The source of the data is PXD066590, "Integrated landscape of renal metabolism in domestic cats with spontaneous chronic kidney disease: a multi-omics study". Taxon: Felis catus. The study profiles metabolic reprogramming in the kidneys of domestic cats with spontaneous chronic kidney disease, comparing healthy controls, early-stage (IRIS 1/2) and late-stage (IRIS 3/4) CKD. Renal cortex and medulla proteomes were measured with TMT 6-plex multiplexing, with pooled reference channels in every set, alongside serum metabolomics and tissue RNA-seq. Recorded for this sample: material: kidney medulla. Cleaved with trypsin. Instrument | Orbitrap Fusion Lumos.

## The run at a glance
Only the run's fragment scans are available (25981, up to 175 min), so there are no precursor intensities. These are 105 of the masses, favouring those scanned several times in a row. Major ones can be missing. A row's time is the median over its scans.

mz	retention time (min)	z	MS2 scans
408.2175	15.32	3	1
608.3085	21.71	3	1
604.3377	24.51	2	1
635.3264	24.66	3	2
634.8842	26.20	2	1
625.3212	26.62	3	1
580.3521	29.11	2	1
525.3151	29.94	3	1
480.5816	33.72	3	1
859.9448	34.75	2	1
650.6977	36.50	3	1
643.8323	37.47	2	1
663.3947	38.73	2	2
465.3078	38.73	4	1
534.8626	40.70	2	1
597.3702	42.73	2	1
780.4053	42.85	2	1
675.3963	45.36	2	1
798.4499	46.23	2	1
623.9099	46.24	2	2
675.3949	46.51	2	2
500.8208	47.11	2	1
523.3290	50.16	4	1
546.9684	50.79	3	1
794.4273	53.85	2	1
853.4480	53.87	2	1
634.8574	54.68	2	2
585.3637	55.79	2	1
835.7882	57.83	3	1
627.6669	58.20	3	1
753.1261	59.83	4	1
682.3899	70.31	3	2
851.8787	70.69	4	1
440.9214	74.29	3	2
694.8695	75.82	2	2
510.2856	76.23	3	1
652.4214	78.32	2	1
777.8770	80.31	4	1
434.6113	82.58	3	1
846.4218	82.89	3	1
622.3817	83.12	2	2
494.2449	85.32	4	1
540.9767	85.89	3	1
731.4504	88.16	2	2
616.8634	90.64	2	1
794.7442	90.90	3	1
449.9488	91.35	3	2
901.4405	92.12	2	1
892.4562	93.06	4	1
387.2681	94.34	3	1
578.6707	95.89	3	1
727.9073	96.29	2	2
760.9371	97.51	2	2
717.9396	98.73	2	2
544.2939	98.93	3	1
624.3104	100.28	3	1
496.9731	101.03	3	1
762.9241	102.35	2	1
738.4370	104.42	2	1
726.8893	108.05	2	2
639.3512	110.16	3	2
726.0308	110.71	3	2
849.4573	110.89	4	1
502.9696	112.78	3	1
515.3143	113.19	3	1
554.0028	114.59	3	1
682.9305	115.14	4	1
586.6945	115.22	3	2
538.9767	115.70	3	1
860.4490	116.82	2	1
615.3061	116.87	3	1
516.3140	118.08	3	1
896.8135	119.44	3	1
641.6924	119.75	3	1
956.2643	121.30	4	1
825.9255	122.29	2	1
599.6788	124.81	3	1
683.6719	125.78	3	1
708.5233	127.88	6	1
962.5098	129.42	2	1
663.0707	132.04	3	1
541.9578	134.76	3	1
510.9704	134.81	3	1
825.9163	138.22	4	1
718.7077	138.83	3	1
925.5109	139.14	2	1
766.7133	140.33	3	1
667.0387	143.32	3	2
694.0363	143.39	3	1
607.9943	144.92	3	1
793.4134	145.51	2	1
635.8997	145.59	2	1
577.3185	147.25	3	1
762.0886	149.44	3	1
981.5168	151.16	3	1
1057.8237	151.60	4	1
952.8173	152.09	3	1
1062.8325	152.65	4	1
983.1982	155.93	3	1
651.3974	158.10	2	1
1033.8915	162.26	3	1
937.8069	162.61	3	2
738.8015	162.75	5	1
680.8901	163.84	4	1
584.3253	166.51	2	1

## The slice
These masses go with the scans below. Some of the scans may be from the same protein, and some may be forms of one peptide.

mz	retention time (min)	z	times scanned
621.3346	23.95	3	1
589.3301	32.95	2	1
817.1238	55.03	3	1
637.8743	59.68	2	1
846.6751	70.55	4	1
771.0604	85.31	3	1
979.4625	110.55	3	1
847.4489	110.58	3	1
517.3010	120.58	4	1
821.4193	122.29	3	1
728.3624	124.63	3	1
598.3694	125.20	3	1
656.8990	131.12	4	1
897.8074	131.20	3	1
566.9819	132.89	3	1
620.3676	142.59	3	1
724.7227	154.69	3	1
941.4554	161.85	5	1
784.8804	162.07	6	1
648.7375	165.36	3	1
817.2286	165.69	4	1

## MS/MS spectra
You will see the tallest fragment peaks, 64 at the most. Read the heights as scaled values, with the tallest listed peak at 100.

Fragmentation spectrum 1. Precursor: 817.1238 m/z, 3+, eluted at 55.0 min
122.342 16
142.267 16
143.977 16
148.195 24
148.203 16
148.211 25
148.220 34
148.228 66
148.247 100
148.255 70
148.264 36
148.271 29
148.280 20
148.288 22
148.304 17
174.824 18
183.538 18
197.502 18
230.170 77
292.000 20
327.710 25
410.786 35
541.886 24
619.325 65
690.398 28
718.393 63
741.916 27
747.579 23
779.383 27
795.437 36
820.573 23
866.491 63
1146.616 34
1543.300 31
Likeliest peptide: [TMT6plex]-SSSQVPPMLQETDK[TMT6plex]SK[TMT6plex]
P(correct): 0.60
From: Metadherin (MTDH, A0ABI7ZI33), if the peptide is right
Marked peaks:
230.17 cleaved tag
410.79 y_3^2+
619.33 b_4
690.40 a_5
718.39 b_5
820.57 y_3
866.49 y_11^2+

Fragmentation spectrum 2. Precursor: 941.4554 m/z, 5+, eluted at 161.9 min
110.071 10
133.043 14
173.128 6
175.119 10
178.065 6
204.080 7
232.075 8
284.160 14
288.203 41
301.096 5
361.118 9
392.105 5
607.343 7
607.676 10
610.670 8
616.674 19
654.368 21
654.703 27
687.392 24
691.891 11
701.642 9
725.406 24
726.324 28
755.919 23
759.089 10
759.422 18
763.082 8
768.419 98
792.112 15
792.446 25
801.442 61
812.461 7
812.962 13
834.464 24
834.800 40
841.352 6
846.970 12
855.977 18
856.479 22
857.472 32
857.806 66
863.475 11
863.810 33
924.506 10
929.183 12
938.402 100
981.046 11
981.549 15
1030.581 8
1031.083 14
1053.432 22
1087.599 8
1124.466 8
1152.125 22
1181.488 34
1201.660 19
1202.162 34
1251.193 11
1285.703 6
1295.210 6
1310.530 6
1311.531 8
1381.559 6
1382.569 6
Likeliest peptide: [TMT6plex]-K[TMT6plex]FPSSTFEQISHLVNEVVSLTEAC[Carbamidomethyl]C[Carbamidomethyl]AEGADPDC[Carbamidomethyl]YDLR
P(correct): 0.99
From: Vitamin D-binding protein (GC, A0ABI7XRM3)
Marked peaks:
110.07 imm H
133.04 imm C(cam)
175.12 y_1
204.08 int. AC[Carbamidomethyl]-CO
232.08 int. AC[Carbamidomethyl]
288.20 y_2
361.12 int. EAC[Carbamidomethyl]
392.11 int. AC[Carbamidomethyl]C[Carbamidomethyl]
616.67 b_12^3+
654.37 b_13^3+
654.70 b_13^3+ iso1
687.39 b_14^3+
691.89 b_8^2+
725.41 b_15^3+
726.32 y_5
755.92 b_9^2+
768.42 b_16^3+
801.44 b_17^3+
812.46 b_10^2+
834.46 b_18^3+
834.80 b_18^3+ iso1
841.35 y_6
846.97 b_11-H2O^2+
855.98 b_11^2+
856.48 b_11^2+ iso1
863.48 b_19^3+
863.81 b_19^3+ iso1
924.51 b_12^2+
938.40 y_7
981.05 b_13^2+
981.55 b_13^2+ iso1
1030.58 b_14^2+
1031.08 b_14^2+ iso1
1053.43 y_8
1087.60 b_15^2+
1124.47 y_9
1152.13 b_16^2+
1181.49 y_10
1201.66 b_17^2+
1202.16 b_17^2+ iso1
1251.19 b_18^2+
1285.70 b_19-H2O^2+
1310.53 y_11
1311.53 y_11 iso1
1381.56 y_12
1382.57 y_12 iso1

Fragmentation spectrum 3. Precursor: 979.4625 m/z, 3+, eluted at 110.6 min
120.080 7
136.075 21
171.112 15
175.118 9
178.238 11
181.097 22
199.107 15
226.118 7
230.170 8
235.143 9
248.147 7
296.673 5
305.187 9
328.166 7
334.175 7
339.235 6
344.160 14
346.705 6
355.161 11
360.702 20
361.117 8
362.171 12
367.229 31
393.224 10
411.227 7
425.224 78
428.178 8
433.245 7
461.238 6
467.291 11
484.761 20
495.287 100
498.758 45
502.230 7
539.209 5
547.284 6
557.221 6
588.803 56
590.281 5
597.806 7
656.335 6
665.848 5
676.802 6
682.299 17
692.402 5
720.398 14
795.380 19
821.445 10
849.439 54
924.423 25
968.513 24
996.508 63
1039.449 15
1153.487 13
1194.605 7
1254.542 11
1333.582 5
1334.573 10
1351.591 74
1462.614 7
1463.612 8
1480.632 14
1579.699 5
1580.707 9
Likeliest peptide: [TMT6plex]-HQPQEFPTYVEPTNDEIC[Carbamidomethyl]EAFR
P(correct): 0.99
From: Vitamin D-binding protein (GC, A0ABI7XRM3)
Marked peaks:
120.08 imm F
136.08 imm Y
171.11 int. PT-CO
175.12 y_1
181.10 int. PT-H2O
199.11 int. PT
226.12 int. QP
230.17 cleaved tag
248.15 b_2^2+
296.67 b_3^2+
339.24 a_1
344.16 int. PTY-H2O
355.16 int. PQE
360.70 b_4^2+
361.12 int. C[Carbamidomethyl]EA
362.17 int. PTY
367.23 b_1
393.22 y_3
425.22 b_5^2+
428.18 int. PTND
461.24 int. PTYV
467.29 a_2
495.29 b_2
498.76 b_6^2+
502.23 int. PQEF
547.28 b_7^2+
557.22 int. PTNDE
588.80 b_8-H2O^2+
590.28 int. PTYVE
597.81 b_8^2+
682.30 y_5
692.40 a_4
720.40 b_4
795.38 y_6
821.45 a_5
849.44 b_5
924.42 y_7
968.51 a_6
996.51 b_6
1039.45 y_8
1153.49 y_9
1194.61 b_8
1254.54 y_10
1333.58 y_11-H2O
1334.57 y_11-NH3
1351.59 y_11
1462.61 y_12-H2O
1463.61 y_12-NH3
1480.63 y_12
1579.70 y_13
1580.71 y_13 iso1

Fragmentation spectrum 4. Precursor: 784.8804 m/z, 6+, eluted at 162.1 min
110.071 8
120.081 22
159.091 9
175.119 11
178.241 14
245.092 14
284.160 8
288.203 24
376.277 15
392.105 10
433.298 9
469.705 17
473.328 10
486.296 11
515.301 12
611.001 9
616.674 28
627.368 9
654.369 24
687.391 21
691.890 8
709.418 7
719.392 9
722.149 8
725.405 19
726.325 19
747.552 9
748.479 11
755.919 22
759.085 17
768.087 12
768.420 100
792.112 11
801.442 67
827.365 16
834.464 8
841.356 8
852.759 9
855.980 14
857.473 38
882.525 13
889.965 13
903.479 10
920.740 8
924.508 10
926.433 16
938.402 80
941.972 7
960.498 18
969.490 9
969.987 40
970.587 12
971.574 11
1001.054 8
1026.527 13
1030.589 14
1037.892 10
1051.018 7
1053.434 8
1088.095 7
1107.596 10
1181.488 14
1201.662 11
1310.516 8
Likeliest peptide: [TMT6plex]-K[TMT6plex]FPSSTFEQISHLVNEVVSLTEAC[Carbamidomethyl]C[Carbamidomethyl]AEGADPDC[Carbamidomethyl]YDLR via the M+1 peak
P(correct): 0.95
From: Vitamin D-binding protein (GC, A0ABI7XRM3)
Marked peaks:
110.07 imm H
120.08 imm F
175.12 y_1
288.20 y_2
392.11 int. AC[Carbamidomethyl]C[Carbamidomethyl]
469.71 y_7^2+
616.67 b_12^3+
627.37 b_7^2+
654.37 b_13^3+
687.39 b_14^3+
691.89 b_8^2+
725.41 b_15^3+
726.33 y_5
755.92 b_9^2+
768.42 b_16^3+
801.44 b_17^3+
834.46 b_18^3+
841.36 y_6
855.98 b_11^2+
924.51 b_12^2+
938.40 y_7
1030.59 b_14^2+
1053.43 y_8
1181.49 y_10
1201.66 b_17^2+

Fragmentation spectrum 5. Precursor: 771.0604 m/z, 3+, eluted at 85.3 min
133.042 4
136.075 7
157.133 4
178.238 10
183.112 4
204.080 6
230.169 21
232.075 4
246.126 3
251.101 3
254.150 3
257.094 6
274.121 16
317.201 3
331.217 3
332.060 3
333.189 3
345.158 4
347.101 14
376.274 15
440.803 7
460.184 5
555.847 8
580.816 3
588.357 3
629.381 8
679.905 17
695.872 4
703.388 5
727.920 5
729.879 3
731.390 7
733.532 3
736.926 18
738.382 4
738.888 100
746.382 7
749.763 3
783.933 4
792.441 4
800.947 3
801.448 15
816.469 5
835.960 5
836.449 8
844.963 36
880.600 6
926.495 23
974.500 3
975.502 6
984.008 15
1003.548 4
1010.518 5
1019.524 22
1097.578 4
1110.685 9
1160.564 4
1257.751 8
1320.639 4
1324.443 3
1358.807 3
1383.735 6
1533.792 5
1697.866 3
Likeliest peptide: LC[Carbamidomethyl]ADYSENTFTEFK[TMT6plex]K[TMT6plex]
P(correct): 0.99
From: Vitamin D-binding protein (GC, A0ABI7XRM3)
Marked peaks:
133.04 imm C(cam)
136.08 imm Y
204.08 int. C[Carbamidomethyl]A-CO
230.17 cleaved tag
232.08 int. C[Carbamidomethyl]A
246.13 a_2
251.10 int. YS
274.12 b_2
345.16 b_3
347.10 int. C[Carbamidomethyl]AD
376.27 y_1
440.80 y_3^2+
460.18 b_4
555.85 y_5^2+
629.38 y_6^2+
679.91 y_7^2+
727.92 y_8-H2O^2+
733.53 y_2
736.93 y_8^2+
792.44 y_9-H2O^2+
801.45 y_9^2+
835.96 y_10-H2O^2+
836.45 y_10-NH3^2+
844.96 y_10^2+
880.60 y_3
926.50 y_11^2+
975.50 y_12-NH3^2+
984.01 y_12^2+
1010.52 y_13-H2O^2+
1019.52 y_13^2+
1110.69 y_5
1257.75 y_6
1358.81 y_7

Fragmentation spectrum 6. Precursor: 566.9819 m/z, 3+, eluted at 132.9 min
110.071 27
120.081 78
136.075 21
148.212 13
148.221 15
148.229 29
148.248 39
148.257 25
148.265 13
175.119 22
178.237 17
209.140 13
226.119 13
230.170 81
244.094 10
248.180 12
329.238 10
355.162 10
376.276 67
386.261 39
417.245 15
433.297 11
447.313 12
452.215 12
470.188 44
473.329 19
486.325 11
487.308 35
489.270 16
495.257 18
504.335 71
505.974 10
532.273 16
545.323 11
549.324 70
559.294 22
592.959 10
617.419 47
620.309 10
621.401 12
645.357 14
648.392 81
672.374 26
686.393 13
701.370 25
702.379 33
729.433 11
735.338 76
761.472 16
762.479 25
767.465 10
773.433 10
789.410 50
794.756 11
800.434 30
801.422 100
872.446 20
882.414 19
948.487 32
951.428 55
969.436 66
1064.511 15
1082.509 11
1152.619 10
Likeliest peptide: [TMT6plex]-VC[Carbamidomethyl]MDFSIIQK[TMT6plex]
P(correct): 0.99
From: isoleucine--tRNA ligase (IARS1, A0ABI7X2A0)
Marked peaks:
120.08 imm F
230.17 cleaved tag
329.24 b_1
376.28 y_1
486.33 y_2-H2O
487.31 y_2-NH3
489.27 b_2
504.34 y_2
617.42 y_3
620.31 b_3
735.34 b_4
951.43 b_6-H2O
969.44 b_6
1064.51 b_7-H2O

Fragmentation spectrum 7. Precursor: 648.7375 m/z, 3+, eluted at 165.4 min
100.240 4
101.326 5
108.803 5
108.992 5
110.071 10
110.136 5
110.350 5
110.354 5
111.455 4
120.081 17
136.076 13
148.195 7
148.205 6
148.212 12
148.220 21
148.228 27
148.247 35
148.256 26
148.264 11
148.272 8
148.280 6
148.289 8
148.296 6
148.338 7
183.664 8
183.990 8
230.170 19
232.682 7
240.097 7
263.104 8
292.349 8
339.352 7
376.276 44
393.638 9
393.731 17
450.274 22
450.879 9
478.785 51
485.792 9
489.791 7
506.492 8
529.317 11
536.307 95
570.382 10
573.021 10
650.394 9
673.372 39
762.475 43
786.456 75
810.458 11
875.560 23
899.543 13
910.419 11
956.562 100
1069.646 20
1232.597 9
Likeliest peptide: [TMT6plex]-DIASGLIGLLLIC[Carbamidomethyl]K[TMT6plex]
P(correct): 0.99
From: F5/8 type C domain-containing protein (F5, A0ABI7W9T0)
Marked peaks:
230.17 cleaved tag
376.28 y_1
529.32 b_3
536.31 y_2
673.37 b_5
762.48 y_4
786.46 b_6
875.56 y_5
899.54 b_7
956.56 b_8
1069.65 b_9

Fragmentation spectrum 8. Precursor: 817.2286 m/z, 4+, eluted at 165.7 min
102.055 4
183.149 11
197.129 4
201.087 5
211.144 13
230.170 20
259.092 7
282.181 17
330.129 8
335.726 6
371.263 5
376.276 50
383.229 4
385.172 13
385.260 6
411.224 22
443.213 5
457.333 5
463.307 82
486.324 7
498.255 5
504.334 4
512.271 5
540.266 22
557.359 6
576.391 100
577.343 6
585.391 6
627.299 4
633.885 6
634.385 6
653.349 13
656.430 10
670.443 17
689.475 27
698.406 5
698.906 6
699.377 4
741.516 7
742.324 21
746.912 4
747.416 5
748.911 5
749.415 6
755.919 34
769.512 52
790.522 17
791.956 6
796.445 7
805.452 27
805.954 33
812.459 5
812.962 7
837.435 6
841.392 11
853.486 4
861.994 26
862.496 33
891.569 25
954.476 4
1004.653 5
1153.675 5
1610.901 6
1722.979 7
Likeliest peptide: LAQK[TMT6plex]VPTADLEDVLPLAEEITTILSK[TMT6plex]
P(correct): 0.99
From: Vitamin D-binding protein (GC, A0ABI7XRM3)
Marked peaks:
102.06 imm E
183.15 int. LP-CO
197.13 int. VP
201.09 int. AE
211.14 int. LP
230.17 cleaved tag
259.09 int. EE
282.18 int. PLA
330.13 int. AEE
335.73 b_4^2+
376.28 y_1
385.17 int. PTAD
385.26 b_5^2+
411.22 int. PLAE
443.21 int. LAEE
457.33 int. K[TMT6plex]V
463.31 y_2
486.32 int. QK[TMT6plex]
498.26 int. PTADL
540.27 int. PLAEE
557.36 int. AQK[TMT6plex]
576.39 y_3
577.34 b_9^2+
585.39 int. QK[TMT6plex]V
627.30 int. PTADLE
633.89 b_10^2+
634.39 b_10^2+ iso1
653.35 int. PLAEEI
656.43 int. AQK[TMT6plex]V
670.44 b_4
689.48 y_4
698.41 b_11^2+
698.91 b_11^2+ iso1
741.52 a_5
746.91 b_12-H2O^2+
747.42 b_12-H2O^2+ iso1
755.92 b_12^2+
769.51 b_5
790.52 y_5
796.45 b_13-H2O^2+
805.45 b_13^2+
805.95 b_13^2+ iso1
853.49 b_14-NH3^2+
861.99 b_14^2+
862.50 b_14^2+ iso1
891.57 y_6
1004.65 y_7
1153.68 b_9
1722.98 b_14

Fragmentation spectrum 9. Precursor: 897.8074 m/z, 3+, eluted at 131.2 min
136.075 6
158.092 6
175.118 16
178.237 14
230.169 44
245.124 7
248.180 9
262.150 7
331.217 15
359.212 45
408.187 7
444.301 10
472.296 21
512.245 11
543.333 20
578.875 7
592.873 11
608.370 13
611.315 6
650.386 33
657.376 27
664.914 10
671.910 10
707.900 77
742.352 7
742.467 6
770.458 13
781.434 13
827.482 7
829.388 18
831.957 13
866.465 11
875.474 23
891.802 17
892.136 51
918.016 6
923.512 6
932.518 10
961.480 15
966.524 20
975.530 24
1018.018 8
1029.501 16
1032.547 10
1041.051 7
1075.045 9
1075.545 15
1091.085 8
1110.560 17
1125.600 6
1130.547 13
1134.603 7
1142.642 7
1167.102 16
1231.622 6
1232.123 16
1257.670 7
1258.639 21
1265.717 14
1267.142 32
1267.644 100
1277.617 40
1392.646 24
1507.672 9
Likeliest peptide: [TMT6plex]-ELANLGK[TMT6plex]DDFTSLSMVSYSR
P(correct): 0.99
From: Vitamin D-binding protein (GC, A0ABI7XRM3)
Marked peaks:
136.08 imm Y
158.09 y_1-NH3
175.12 y_1
230.17 cleaved tag
245.12 y_2-NH3
262.15 y_2
331.22 a_1
359.21 b_1
408.19 y_3-NH3
444.30 a_2
472.30 b_2
512.25 y_4
543.33 b_3
592.87 b_7^2+
611.32 y_5
650.39 b_8^2+
657.38 b_4
707.90 b_9^2+
742.35 y_6
742.47 a_5
770.46 b_5
781.43 b_10^2+
827.48 b_6
829.39 y_7
831.96 b_11^2+
866.47 b_12-H2O^2+
875.47 b_12^2+
891.80 precursor-H2O^3+
892.14 precursor-NH3^3+
961.48 y_15^2+
966.52 b_14-H2O^2+
975.53 b_14^2+
1018.02 y_16^2+
1029.50 y_9
1032.55 b_15-NH3^2+
1041.05 b_15^2+
1075.05 y_17^2+
1075.55 y_17^2+ iso1
1110.56 y_18^2+
1130.55 y_10
1167.10 y_19^2+
1277.62 y_11
1392.65 y_12
1507.67 y_13

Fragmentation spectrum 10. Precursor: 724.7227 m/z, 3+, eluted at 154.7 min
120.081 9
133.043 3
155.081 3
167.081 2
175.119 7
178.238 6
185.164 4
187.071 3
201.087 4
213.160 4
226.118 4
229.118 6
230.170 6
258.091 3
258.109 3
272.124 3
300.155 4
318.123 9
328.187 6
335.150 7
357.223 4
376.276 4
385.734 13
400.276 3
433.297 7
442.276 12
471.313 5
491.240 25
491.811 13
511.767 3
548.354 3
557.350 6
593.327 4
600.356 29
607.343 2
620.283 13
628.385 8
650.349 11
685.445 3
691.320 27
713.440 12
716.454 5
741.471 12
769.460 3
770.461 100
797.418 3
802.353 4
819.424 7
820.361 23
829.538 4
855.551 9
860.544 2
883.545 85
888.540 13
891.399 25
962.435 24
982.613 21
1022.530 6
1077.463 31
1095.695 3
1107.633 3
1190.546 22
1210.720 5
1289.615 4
Likeliest peptide: [TMT6plex]-GLAELGLVLDAAEAEGVC[Carbamidomethyl]R
P(correct): 0.99
From: EF-hand domain-containing protein (CAPS, A0ABI7ZW86)
Marked peaks:
133.04 imm C(cam)
175.12 y_1
185.16 int. LV-CO
187.07 int. DA
201.09 int. AE
213.16 int. LV
229.12 int. LD
230.17 cleaved tag
258.11 int. DAA
272.12 int. AAE
300.16 int. ELG
318.12 y_2-NH3
328.19 int. VLD
335.15 y_2
400.28 b_2
471.31 b_3
491.24 y_4
600.36 b_4
620.28 y_5
685.45 a_5
691.32 y_6
713.44 b_5
770.46 b_6
802.35 y_7-H2O
820.36 y_7
855.55 a_7
883.55 b_7
891.40 y_8
962.44 y_9
982.61 b_8
1077.46 y_10
1095.70 b_9
1190.55 y_11
1210.72 b_10
1289.62 y_12

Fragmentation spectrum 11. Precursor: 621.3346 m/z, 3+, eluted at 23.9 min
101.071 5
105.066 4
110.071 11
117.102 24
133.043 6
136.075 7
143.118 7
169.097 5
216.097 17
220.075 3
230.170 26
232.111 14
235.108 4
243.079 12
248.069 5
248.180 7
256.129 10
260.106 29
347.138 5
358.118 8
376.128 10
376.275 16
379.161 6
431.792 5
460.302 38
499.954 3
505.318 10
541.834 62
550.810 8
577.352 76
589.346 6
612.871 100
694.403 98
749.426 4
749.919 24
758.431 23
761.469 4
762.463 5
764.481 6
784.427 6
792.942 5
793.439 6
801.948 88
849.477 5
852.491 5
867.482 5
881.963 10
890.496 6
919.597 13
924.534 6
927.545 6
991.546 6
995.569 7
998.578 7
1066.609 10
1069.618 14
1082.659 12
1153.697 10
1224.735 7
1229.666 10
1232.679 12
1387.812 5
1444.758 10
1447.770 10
Likeliest peptide: VC[Carbamidomethyl]SQYAAYGK[TMT6plex]EK[TMT6plex]
P(correct): 0.99
From: Vitamin D-binding protein (GC, A0ABI7XRM3)
Marked peaks:
101.07 imm Q
133.04 imm C(cam)
136.08 imm Y
216.10 int. SQ
220.08 int. C[Carbamidomethyl]S-CO
230.17 cleaved tag
232.11 a_2
235.11 int. YA
248.07 int. C[Carbamidomethyl]S
260.11 b_2
347.14 b_3
358.12 int. C[Carbamidomethyl]SQ-H2O
376.13 int. C[Carbamidomethyl]SQ
376.28 y_1
379.16 int. SQY
431.79 y_3^2+
460.30 y_4^2+
505.32 y_2
541.83 y_5^2+
577.35 y_6^2+
612.87 y_7^2+
694.40 y_8^2+
749.43 y_9-H2O^2+
749.92 y_9-NH3^2+
758.43 y_9^2+
792.94 y_10-H2O^2+
793.44 y_10-NH3^2+
801.95 y_10^2+
881.96 y_11^2+
919.60 y_4
1082.66 y_5
1153.70 y_6
1224.74 y_7

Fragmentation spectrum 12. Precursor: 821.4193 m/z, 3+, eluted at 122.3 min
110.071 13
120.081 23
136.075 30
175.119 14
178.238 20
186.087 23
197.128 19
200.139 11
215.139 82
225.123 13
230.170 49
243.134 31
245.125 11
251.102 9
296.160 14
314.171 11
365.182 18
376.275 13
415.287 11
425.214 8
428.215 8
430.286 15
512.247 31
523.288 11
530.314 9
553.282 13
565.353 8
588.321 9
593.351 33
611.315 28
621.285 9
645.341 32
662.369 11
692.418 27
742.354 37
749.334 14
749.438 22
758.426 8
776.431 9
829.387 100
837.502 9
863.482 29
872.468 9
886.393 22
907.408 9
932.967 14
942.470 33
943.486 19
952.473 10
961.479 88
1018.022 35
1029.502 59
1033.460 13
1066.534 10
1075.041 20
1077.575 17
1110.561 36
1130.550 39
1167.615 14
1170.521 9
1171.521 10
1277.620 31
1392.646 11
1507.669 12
Relative to scan 9, the neutral mass is about 229.16 Da lighter. Recurring here: scan 9's y_10, y_11, y_12, y_13, y_15^2+, y_16^2+, y_17^2+ and y_18^2+. Shifted by that mass: scan 9's b_2 to 243.13, b_3 to 314.17, b_4 to 428.22.
Likeliest peptide: ELANLGK[TMT6plex]DDFTSLSMVSYSR
P(correct): 0.99
From: Vitamin D-binding protein (GC, A0ABI7XRM3)
Marked peaks:
120.08 imm F
136.08 imm Y
175.12 y_1
186.09 int. AN
215.14 a_2
225.12 b_2-H2O
230.17 cleaved tag
243.13 b_2
245.13 y_2-NH3
251.10 int. SY
296.16 b_3-H2O
314.17 b_3
415.29 int. GK[TMT6plex]
425.21 y_3
428.22 b_4
512.25 y_4
523.29 b_5-H2O
530.31 int. GK[TMT6plex]D
588.32 int. K[TMT6plex]DD
611.32 y_5
645.34 int. GK[TMT6plex]DD
742.35 y_6
829.39 y_7
932.97 y_14^2+
942.47 y_8
952.47 y_15-H2O^2+
961.48 y_15^2+
1018.02 y_16^2+
1029.50 y_9
1066.53 y_17-NH3^2+
1075.04 y_17^2+
1110.56 y_18^2+
1130.55 y_10
1167.62 b_9-H2O
1277.62 y_11
1392.65 y_12
1507.67 y_13

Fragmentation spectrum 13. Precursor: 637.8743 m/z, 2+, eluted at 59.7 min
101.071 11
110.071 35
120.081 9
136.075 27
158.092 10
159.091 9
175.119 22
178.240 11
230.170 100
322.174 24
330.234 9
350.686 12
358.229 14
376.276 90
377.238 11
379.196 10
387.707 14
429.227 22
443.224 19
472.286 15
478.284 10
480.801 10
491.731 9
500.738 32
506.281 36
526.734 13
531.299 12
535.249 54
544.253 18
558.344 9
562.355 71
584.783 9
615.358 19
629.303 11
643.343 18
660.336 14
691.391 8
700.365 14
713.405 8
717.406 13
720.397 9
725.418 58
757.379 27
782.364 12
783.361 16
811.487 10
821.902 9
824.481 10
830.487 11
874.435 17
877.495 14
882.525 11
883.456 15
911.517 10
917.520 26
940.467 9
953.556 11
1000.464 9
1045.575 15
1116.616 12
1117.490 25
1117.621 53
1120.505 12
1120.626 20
Likeliest peptide: [TMT6plex]-QSIGPVAAFR
P(correct): 0.99
From: Acyl-CoA synthetase short-chain family member 3, mitochondrial (ACSS3, A0ABI7XHX6)
Marked peaks:
101.07 imm Q
120.08 imm F
158.09 y_1-NH3
175.12 y_1
230.17 cleaved tag
330.23 a_1
358.23 b_1
558.34 b_3
717.41 y_7
811.49 b_6
830.49 y_8
882.53 b_7
917.52 y_9
953.56 b_8

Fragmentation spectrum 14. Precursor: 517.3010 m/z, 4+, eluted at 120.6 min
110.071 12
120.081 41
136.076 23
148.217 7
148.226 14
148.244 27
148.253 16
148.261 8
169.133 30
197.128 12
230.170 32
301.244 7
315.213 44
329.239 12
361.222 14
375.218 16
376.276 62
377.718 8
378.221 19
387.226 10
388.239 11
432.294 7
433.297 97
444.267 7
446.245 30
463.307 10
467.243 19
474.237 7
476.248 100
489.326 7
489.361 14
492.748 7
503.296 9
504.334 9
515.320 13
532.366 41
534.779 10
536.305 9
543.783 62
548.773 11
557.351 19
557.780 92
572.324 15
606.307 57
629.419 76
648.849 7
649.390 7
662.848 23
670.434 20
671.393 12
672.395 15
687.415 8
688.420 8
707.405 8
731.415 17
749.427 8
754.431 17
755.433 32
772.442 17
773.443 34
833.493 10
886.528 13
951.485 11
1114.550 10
Likeliest peptide: [TMT6plex]-VWPHSDYPLIPVGK[TMT6plex]
P(correct): 0.99
From: Catalase (CAT, A0ABI7Z787)
Marked peaks:
110.07 imm H
136.08 imm Y
169.13 int. PV-CO
197.13 int. PV
230.17 cleaved tag
301.24 a_1
315.21 y_4^2+
329.24 b_1
375.22 b_4^2+
376.28 y_1
433.30 y_2
467.24 b_6-H2O^2+
476.25 b_6^2+
515.32 b_2
532.37 y_3
548.77 b_7-H2O^2+
557.78 b_7^2+
606.31 b_8^2+
629.42 y_4
662.85 b_9^2+
731.42 b_4-H2O
749.43 b_4
951.49 b_6
1114.55 b_7

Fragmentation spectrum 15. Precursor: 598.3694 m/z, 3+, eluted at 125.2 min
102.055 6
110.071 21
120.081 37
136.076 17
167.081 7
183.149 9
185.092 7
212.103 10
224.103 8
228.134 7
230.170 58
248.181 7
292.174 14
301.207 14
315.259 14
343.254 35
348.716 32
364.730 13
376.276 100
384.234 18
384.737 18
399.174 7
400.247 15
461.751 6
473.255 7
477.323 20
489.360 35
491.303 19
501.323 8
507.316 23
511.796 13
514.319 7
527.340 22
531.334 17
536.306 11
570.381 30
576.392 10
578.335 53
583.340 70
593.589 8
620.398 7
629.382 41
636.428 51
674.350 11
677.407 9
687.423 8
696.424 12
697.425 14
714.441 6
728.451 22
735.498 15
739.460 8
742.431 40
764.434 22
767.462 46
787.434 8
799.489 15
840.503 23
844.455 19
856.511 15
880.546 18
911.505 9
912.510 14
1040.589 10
Likeliest peptide: [TMT6plex]-ALSQVAGTTVFLK[TMT6plex]
P(correct): 0.99
From: L-serine deaminase (SDSL, A0ABI7XTK5)
Marked peaks:
120.08 imm F
228.13 int. VAG
230.17 cleaved tag
301.21 b_1
376.28 y_1
489.36 y_2
501.32 b_3
629.38 b_4
636.43 y_3
728.45 b_5
735.50 y_4
799.49 b_6
856.51 b_7
1040.59 b_9-H2O

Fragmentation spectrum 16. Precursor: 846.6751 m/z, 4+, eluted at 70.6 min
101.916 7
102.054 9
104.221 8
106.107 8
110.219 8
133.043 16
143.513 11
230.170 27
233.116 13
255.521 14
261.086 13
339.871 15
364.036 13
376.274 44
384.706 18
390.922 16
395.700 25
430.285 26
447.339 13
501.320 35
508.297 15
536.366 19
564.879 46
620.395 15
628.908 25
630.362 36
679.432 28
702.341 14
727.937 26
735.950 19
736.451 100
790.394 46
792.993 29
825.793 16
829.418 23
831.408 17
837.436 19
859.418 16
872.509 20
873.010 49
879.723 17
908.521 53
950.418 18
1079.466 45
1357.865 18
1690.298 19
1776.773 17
Likeliest peptide: [TMT6plex]-SLAEC[Carbamidomethyl]C[Carbamidomethyl]ESEDSAAC[Carbamidomethyl]INTQGPQLK[TMT6plex]K[TMT6plex]
P(correct): 0.99
From: Vitamin D-binding protein (GC, A0ABI7XRM3)
Marked peaks:
102.05 imm E
133.04 imm C(cam)
230.17 cleaved tag
376.27 y_1
430.29 b_2
501.32 b_3
536.37 y_5^2+
564.88 y_6^2+
620.40 y_7-NH3^2+
628.91 y_7^2+
630.36 b_4
679.43 y_8^2+
727.94 y_9-NH3^2+
736.45 y_9^2+
790.39 b_5
792.99 y_10^2+
873.01 y_11^2+
908.52 y_12^2+
950.42 b_6
1079.47 b_7
1357.87 y_8

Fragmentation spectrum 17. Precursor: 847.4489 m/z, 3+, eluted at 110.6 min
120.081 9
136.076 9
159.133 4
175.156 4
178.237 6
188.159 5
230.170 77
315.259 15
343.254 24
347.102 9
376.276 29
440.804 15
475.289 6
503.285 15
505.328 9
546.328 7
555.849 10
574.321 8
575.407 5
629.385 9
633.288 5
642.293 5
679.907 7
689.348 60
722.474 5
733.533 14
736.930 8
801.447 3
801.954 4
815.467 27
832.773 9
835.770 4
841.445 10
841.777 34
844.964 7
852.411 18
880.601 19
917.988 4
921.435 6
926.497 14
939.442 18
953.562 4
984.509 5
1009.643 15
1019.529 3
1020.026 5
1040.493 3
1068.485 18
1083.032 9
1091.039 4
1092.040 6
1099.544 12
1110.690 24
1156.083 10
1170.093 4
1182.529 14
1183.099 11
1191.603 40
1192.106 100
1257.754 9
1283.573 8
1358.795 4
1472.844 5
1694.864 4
Relative to scan 5, this peptide measures about 229.17 Da heavier. Recurring here: that scan's y_6^2+, y_7, y_7^2+, y_8^2+, y_9^2+, y_10^2+, y_11^2+ and y_13^2+. Shifted by that mass: scan 5's b_2 to 503.29, b_3 to 574.32, b_4 to 689.35.
Likeliest peptide: [TMT6plex]-LC[Carbamidomethyl]ADYSENTFTEFK[TMT6plex]K[TMT6plex]
P(correct): 0.99
From: Vitamin D-binding protein (GC, A0ABI7XRM3)
Marked peaks:
120.08 imm F
136.08 imm Y
230.17 cleaved tag
315.26 a_1
343.25 b_1
347.10 int. C[Carbamidomethyl]AD
376.28 y_1
440.80 y_3^2+
475.29 a_2
503.29 b_2
505.33 y_4^2+
546.33 a_3
555.85 y_5^2+
574.32 b_3
629.39 y_6^2+
679.91 y_7^2+
689.35 b_4
733.53 y_2
736.93 y_8^2+
801.45 y_9^2+
801.95 y_9^2+ iso1
841.45 precursor-H2O^3+
841.78 precursor-NH3^3+
844.96 y_10^2+
852.41 b_5
880.60 y_3
917.99 y_11-NH3^2+
921.44 b_6-H2O
926.50 y_11^2+
939.44 b_6
1009.64 y_4
1019.53 y_13^2+
1020.03 y_13^2+ iso1
1040.49 a_7
1068.49 b_7
1083.03 b_14^2+
1091.04 y_14-NH3^2+
1099.54 y_14^2+
1110.69 y_5
1182.53 b_8
1257.75 y_6
1283.57 b_9
1358.80 y_7
1472.84 y_8

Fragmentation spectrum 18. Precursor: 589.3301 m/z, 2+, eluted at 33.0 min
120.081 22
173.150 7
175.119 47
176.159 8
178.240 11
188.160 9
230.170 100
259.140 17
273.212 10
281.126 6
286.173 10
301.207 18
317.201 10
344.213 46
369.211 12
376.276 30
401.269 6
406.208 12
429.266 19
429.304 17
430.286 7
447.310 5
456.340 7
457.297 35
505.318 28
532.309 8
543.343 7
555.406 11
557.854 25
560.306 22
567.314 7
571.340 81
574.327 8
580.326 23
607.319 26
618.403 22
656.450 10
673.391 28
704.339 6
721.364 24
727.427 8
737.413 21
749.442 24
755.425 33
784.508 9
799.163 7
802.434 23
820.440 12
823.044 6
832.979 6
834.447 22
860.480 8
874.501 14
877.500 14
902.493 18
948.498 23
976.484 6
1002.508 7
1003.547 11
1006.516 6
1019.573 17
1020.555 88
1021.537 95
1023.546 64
Likeliest peptide: [TMT6plex]-NINPSFTR
P(correct): 0.99
From: NADH-ubiquinone oxidoreductase chain 4 (MT-ND4, P48916)
Marked peaks:
120.08 imm F
175.12 y_1
230.17 cleaved tag
259.14 y_2-NH3
344.21 b_1
406.21 y_3-NH3
429.30 a_2
457.30 b_2
543.34 a_3
571.34 b_3
580.33 precursor-H2O^2+
607.32 y_5
704.34 y_6-NH3
721.36 y_6
727.43 a_5
737.41 b_5-H2O
755.43 b_5
834.45 y_7
874.50 a_6
902.49 b_6
1003.55 b_7

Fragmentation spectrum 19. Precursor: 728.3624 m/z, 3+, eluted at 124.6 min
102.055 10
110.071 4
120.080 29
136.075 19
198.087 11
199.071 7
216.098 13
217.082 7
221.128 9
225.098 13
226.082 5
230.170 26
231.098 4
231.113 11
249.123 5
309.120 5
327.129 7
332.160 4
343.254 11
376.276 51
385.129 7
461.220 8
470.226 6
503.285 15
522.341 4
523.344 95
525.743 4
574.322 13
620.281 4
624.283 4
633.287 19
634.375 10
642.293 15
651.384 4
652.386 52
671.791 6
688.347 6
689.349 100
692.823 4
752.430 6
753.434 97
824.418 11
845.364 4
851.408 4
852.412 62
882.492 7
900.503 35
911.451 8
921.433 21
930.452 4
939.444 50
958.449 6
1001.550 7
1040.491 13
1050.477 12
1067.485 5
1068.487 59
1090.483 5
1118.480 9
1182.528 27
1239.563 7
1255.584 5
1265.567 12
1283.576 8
Against scan 17, this peptide measures about 357.26 Da lighter. The peaks in common include scan 17's b_3, b_4, b_5, b_6, b_7, b_8, b_9 and y_1. Moved by the same mass: that scan's y_3 to 523.34 (y_2 here), y_4 to 652.39 (y_3 here), y_5 to 753.43 (y_4 here), y_6 to 900.50 (y_5 here), y_7 to 1001.55 (y_6 here).
Likeliest peptide: [TMT6plex]-LC[Carbamidomethyl]ADYSENTFTEFK[TMT6plex]
P(correct): 0.99
From: Vitamin D-binding protein (GC, A0ABI7XRM3)
Marked peaks:
102.06 imm E
120.08 imm F
136.08 imm Y
198.09 int. NT-H2O
199.07 int. SE-H2O
216.10 int. NT
217.08 int. SE
221.13 int. TF-CO
230.17 cleaved tag
231.10 int. TE
231.11 int. TF-H2O
249.12 int. TF
343.25 b_1
376.28 y_1
503.29 b_2
523.34 y_2
574.32 b_3
634.38 y_3-H2O
652.39 y_3
689.35 b_4
753.43 y_4
824.42 a_5
852.41 b_5
882.49 y_5-H2O
900.50 y_5
911.45 a_6
921.43 b_6-H2O
939.44 b_6
1001.55 y_6
1040.49 a_7
1050.48 b_7-H2O
1068.49 b_7
1182.53 b_8
1255.58 a_9
1265.57 b_9-H2O
1283.58 b_9

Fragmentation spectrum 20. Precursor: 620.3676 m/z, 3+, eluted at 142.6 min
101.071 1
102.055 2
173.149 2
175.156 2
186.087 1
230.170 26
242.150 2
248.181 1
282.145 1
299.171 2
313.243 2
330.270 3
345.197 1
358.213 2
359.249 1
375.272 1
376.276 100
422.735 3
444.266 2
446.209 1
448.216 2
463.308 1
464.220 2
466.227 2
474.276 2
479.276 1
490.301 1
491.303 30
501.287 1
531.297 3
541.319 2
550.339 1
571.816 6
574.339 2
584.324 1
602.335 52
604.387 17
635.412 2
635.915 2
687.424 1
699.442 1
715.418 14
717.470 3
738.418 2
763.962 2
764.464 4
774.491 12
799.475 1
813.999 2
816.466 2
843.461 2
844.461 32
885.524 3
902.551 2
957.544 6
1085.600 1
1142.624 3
Likeliest peptide: [TMT6plex]-DVSALELQGLIDK[TMT6plex]
P(correct): 0.99
From: Vitamin D-binding protein (GC, A0ABI7XRM3)
Marked peaks:
101.07 imm Q
102.06 imm E
186.09 int. QG
230.17 cleaved tag
242.15 int. LQ
299.17 int. LQG
345.20 b_1
359.25 y_1-NH3
376.28 y_1
444.27 b_2
474.28 y_2-NH3
491.30 y_2
531.30 b_3
574.34 a_4
584.32 b_4-H2O
602.34 b_4
604.39 y_3
687.42 a_5
715.42 b_5
717.47 y_4
774.49 y_5
816.47 a_6
844.46 b_6
885.52 y_6-NH3
902.55 y_6
957.54 b_7
1085.60 b_8
1142.62 b_9

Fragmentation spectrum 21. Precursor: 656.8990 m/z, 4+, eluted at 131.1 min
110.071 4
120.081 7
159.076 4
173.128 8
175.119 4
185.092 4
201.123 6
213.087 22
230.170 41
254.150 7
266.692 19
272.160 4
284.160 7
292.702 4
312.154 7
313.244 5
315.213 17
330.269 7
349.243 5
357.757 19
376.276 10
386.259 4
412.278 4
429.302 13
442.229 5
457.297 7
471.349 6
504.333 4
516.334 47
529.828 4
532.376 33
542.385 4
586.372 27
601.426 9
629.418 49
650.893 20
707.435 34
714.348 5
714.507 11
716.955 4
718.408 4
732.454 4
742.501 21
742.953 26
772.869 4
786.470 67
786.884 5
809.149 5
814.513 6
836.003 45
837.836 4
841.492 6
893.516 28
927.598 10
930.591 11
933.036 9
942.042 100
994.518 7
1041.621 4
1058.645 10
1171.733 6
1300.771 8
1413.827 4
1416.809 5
Likeliest peptide: LSAK[TMT6plex]LPDVSALELQGLIDK[TMT6plex]R
P(correct): 0.99
From: Vitamin D-binding protein (GC, A0ABI7XRM3)
Marked peaks:
159.08 int. SA
173.13 a_2
175.12 y_1
185.09 int. PD-CO
201.12 b_2
213.09 int. PD
230.17 cleaved tag
254.15 b_3-H2O
266.69 y_2^2+
272.16 b_3
312.15 int. PDV
315.21 b_4^2+
429.30 int. AK[TMT6plex]
471.35 int. K[TMT6plex]L
516.33 int. SAK[TMT6plex]
529.83 y_7^2+
532.38 y_2
542.39 int. AK[TMT6plex]L
586.37 y_8^2+
601.43 a_4
629.42 b_4
650.89 y_9^2+
707.44 y_10^2+
714.51 a_5
742.50 b_5
742.95 y_11^2+
786.47 y_12^2+
836.00 y_13^2+
837.84 y_19^3+
893.52 y_14^2+
930.59 y_6
942.04 y_15^2+
1041.62 y_7-NH3
1058.65 y_7
1171.73 y_8
1300.77 y_9

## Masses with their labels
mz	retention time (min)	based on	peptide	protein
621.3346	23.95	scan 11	VC[Carbamidomethyl]SQYAAYGK[TMT6plex]EK[TMT6plex]	Vitamin D-binding protein (A0ABI7XRM3)
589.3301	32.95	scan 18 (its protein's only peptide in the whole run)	[TMT6plex]-NINPSFTR	MT-ND4 (rests on one peptide)
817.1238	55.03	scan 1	[TMT6plex]-SSSQVPPMLQETDK[TMT6plex]SK[TMT6plex] (uncertain)	MTDH, if the peptide is right
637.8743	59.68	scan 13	[TMT6plex]-QSIGPVAAFR	ACSS3
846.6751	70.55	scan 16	[TMT6plex]-SLAEC[Carbamidomethyl]C[Carbamidomethyl]ESEDSAAC[Carbamidomethyl]INTQGPQLK[TMT6plex]K[TMT6plex]	Vitamin D-binding protein (A0ABI7XRM3)
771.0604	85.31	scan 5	LC[Carbamidomethyl]ADYSENTFTEFK[TMT6plex]K[TMT6plex]	Vitamin D-binding protein (A0ABI7XRM3)
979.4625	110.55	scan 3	[TMT6plex]-HQPQEFPTYVEPTNDEIC[Carbamidomethyl]EAFR	Vitamin D-binding protein (A0ABI7XRM3)
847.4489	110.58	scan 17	[TMT6plex]-LC[Carbamidomethyl]ADYSENTFTEFK[TMT6plex]K[TMT6plex]	Vitamin D-binding protein (A0ABI7XRM3)
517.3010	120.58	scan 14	[TMT6plex]-VWPHSDYPLIPVGK[TMT6plex]	CAT
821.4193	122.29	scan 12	ELANLGK[TMT6plex]DDFTSLSMVSYSR	Vitamin D-binding protein (A0ABI7XRM3)
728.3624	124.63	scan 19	[TMT6plex]-LC[Carbamidomethyl]ADYSENTFTEFK[TMT6plex]	Vitamin D-binding protein (A0ABI7XRM3)
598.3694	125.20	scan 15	[TMT6plex]-ALSQVAGTTVFLK[TMT6plex]	SDSL
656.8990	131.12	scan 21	LSAK[TMT6plex]LPDVSALELQGLIDK[TMT6plex]R	Vitamin D-binding protein (A0ABI7XRM3)
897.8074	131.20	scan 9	[TMT6plex]-ELANLGK[TMT6plex]DDFTSLSMVSYSR	Vitamin D-binding protein (A0ABI7XRM3)
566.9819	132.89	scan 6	[TMT6plex]-VC[Carbamidomethyl]MDFSIIQK[TMT6plex]	IARS1
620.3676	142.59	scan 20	[TMT6plex]-DVSALELQGLIDK[TMT6plex]	Vitamin D-binding protein (A0ABI7XRM3)
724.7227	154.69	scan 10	[TMT6plex]-GLAELGLVLDAAEAEGVC[Carbamidomethyl]R	CAPS
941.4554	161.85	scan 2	[TMT6plex]-K[TMT6plex]FPSSTFEQISHLVNEVVSLTEAC[Carbamidomethyl]C[Carbamidomethyl]AEGADPDC[Carbamidomethyl]YDLR	Vitamin D-binding protein (A0ABI7XRM3)
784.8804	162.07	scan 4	[TMT6plex]-K[TMT6plex]FPSSTFEQISHLVNEVVSLTEAC[Carbamidomethyl]C[Carbamidomethyl]AEGADPDC[Carbamidomethyl]YDLR via the M+1 peak	Vitamin D-binding protein (A0ABI7XRM3)
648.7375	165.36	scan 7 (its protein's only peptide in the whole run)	[TMT6plex]-DIASGLIGLLLIC[Carbamidomethyl]K[TMT6plex]	F5/8 type C domain-containing protein (A0ABI7W9T0) (rests on one peptide)
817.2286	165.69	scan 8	LAQK[TMT6plex]VPTADLEDVLPLAEEITTILSK[TMT6plex]	Vitamin D-binding protein (A0ABI7XRM3)

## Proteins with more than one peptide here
- Scans 2, 3, 4, 5, 8, 9, 11, 12, 16, 17, 19, 20 and 21: 10 peptides of Vitamin D-binding protein (GC, A0ABI7XRM3). These scans cover residues 31-87, 128-149, 219-230, 239-264, 371-394, 406-420 and 426-445 of its 474 residues.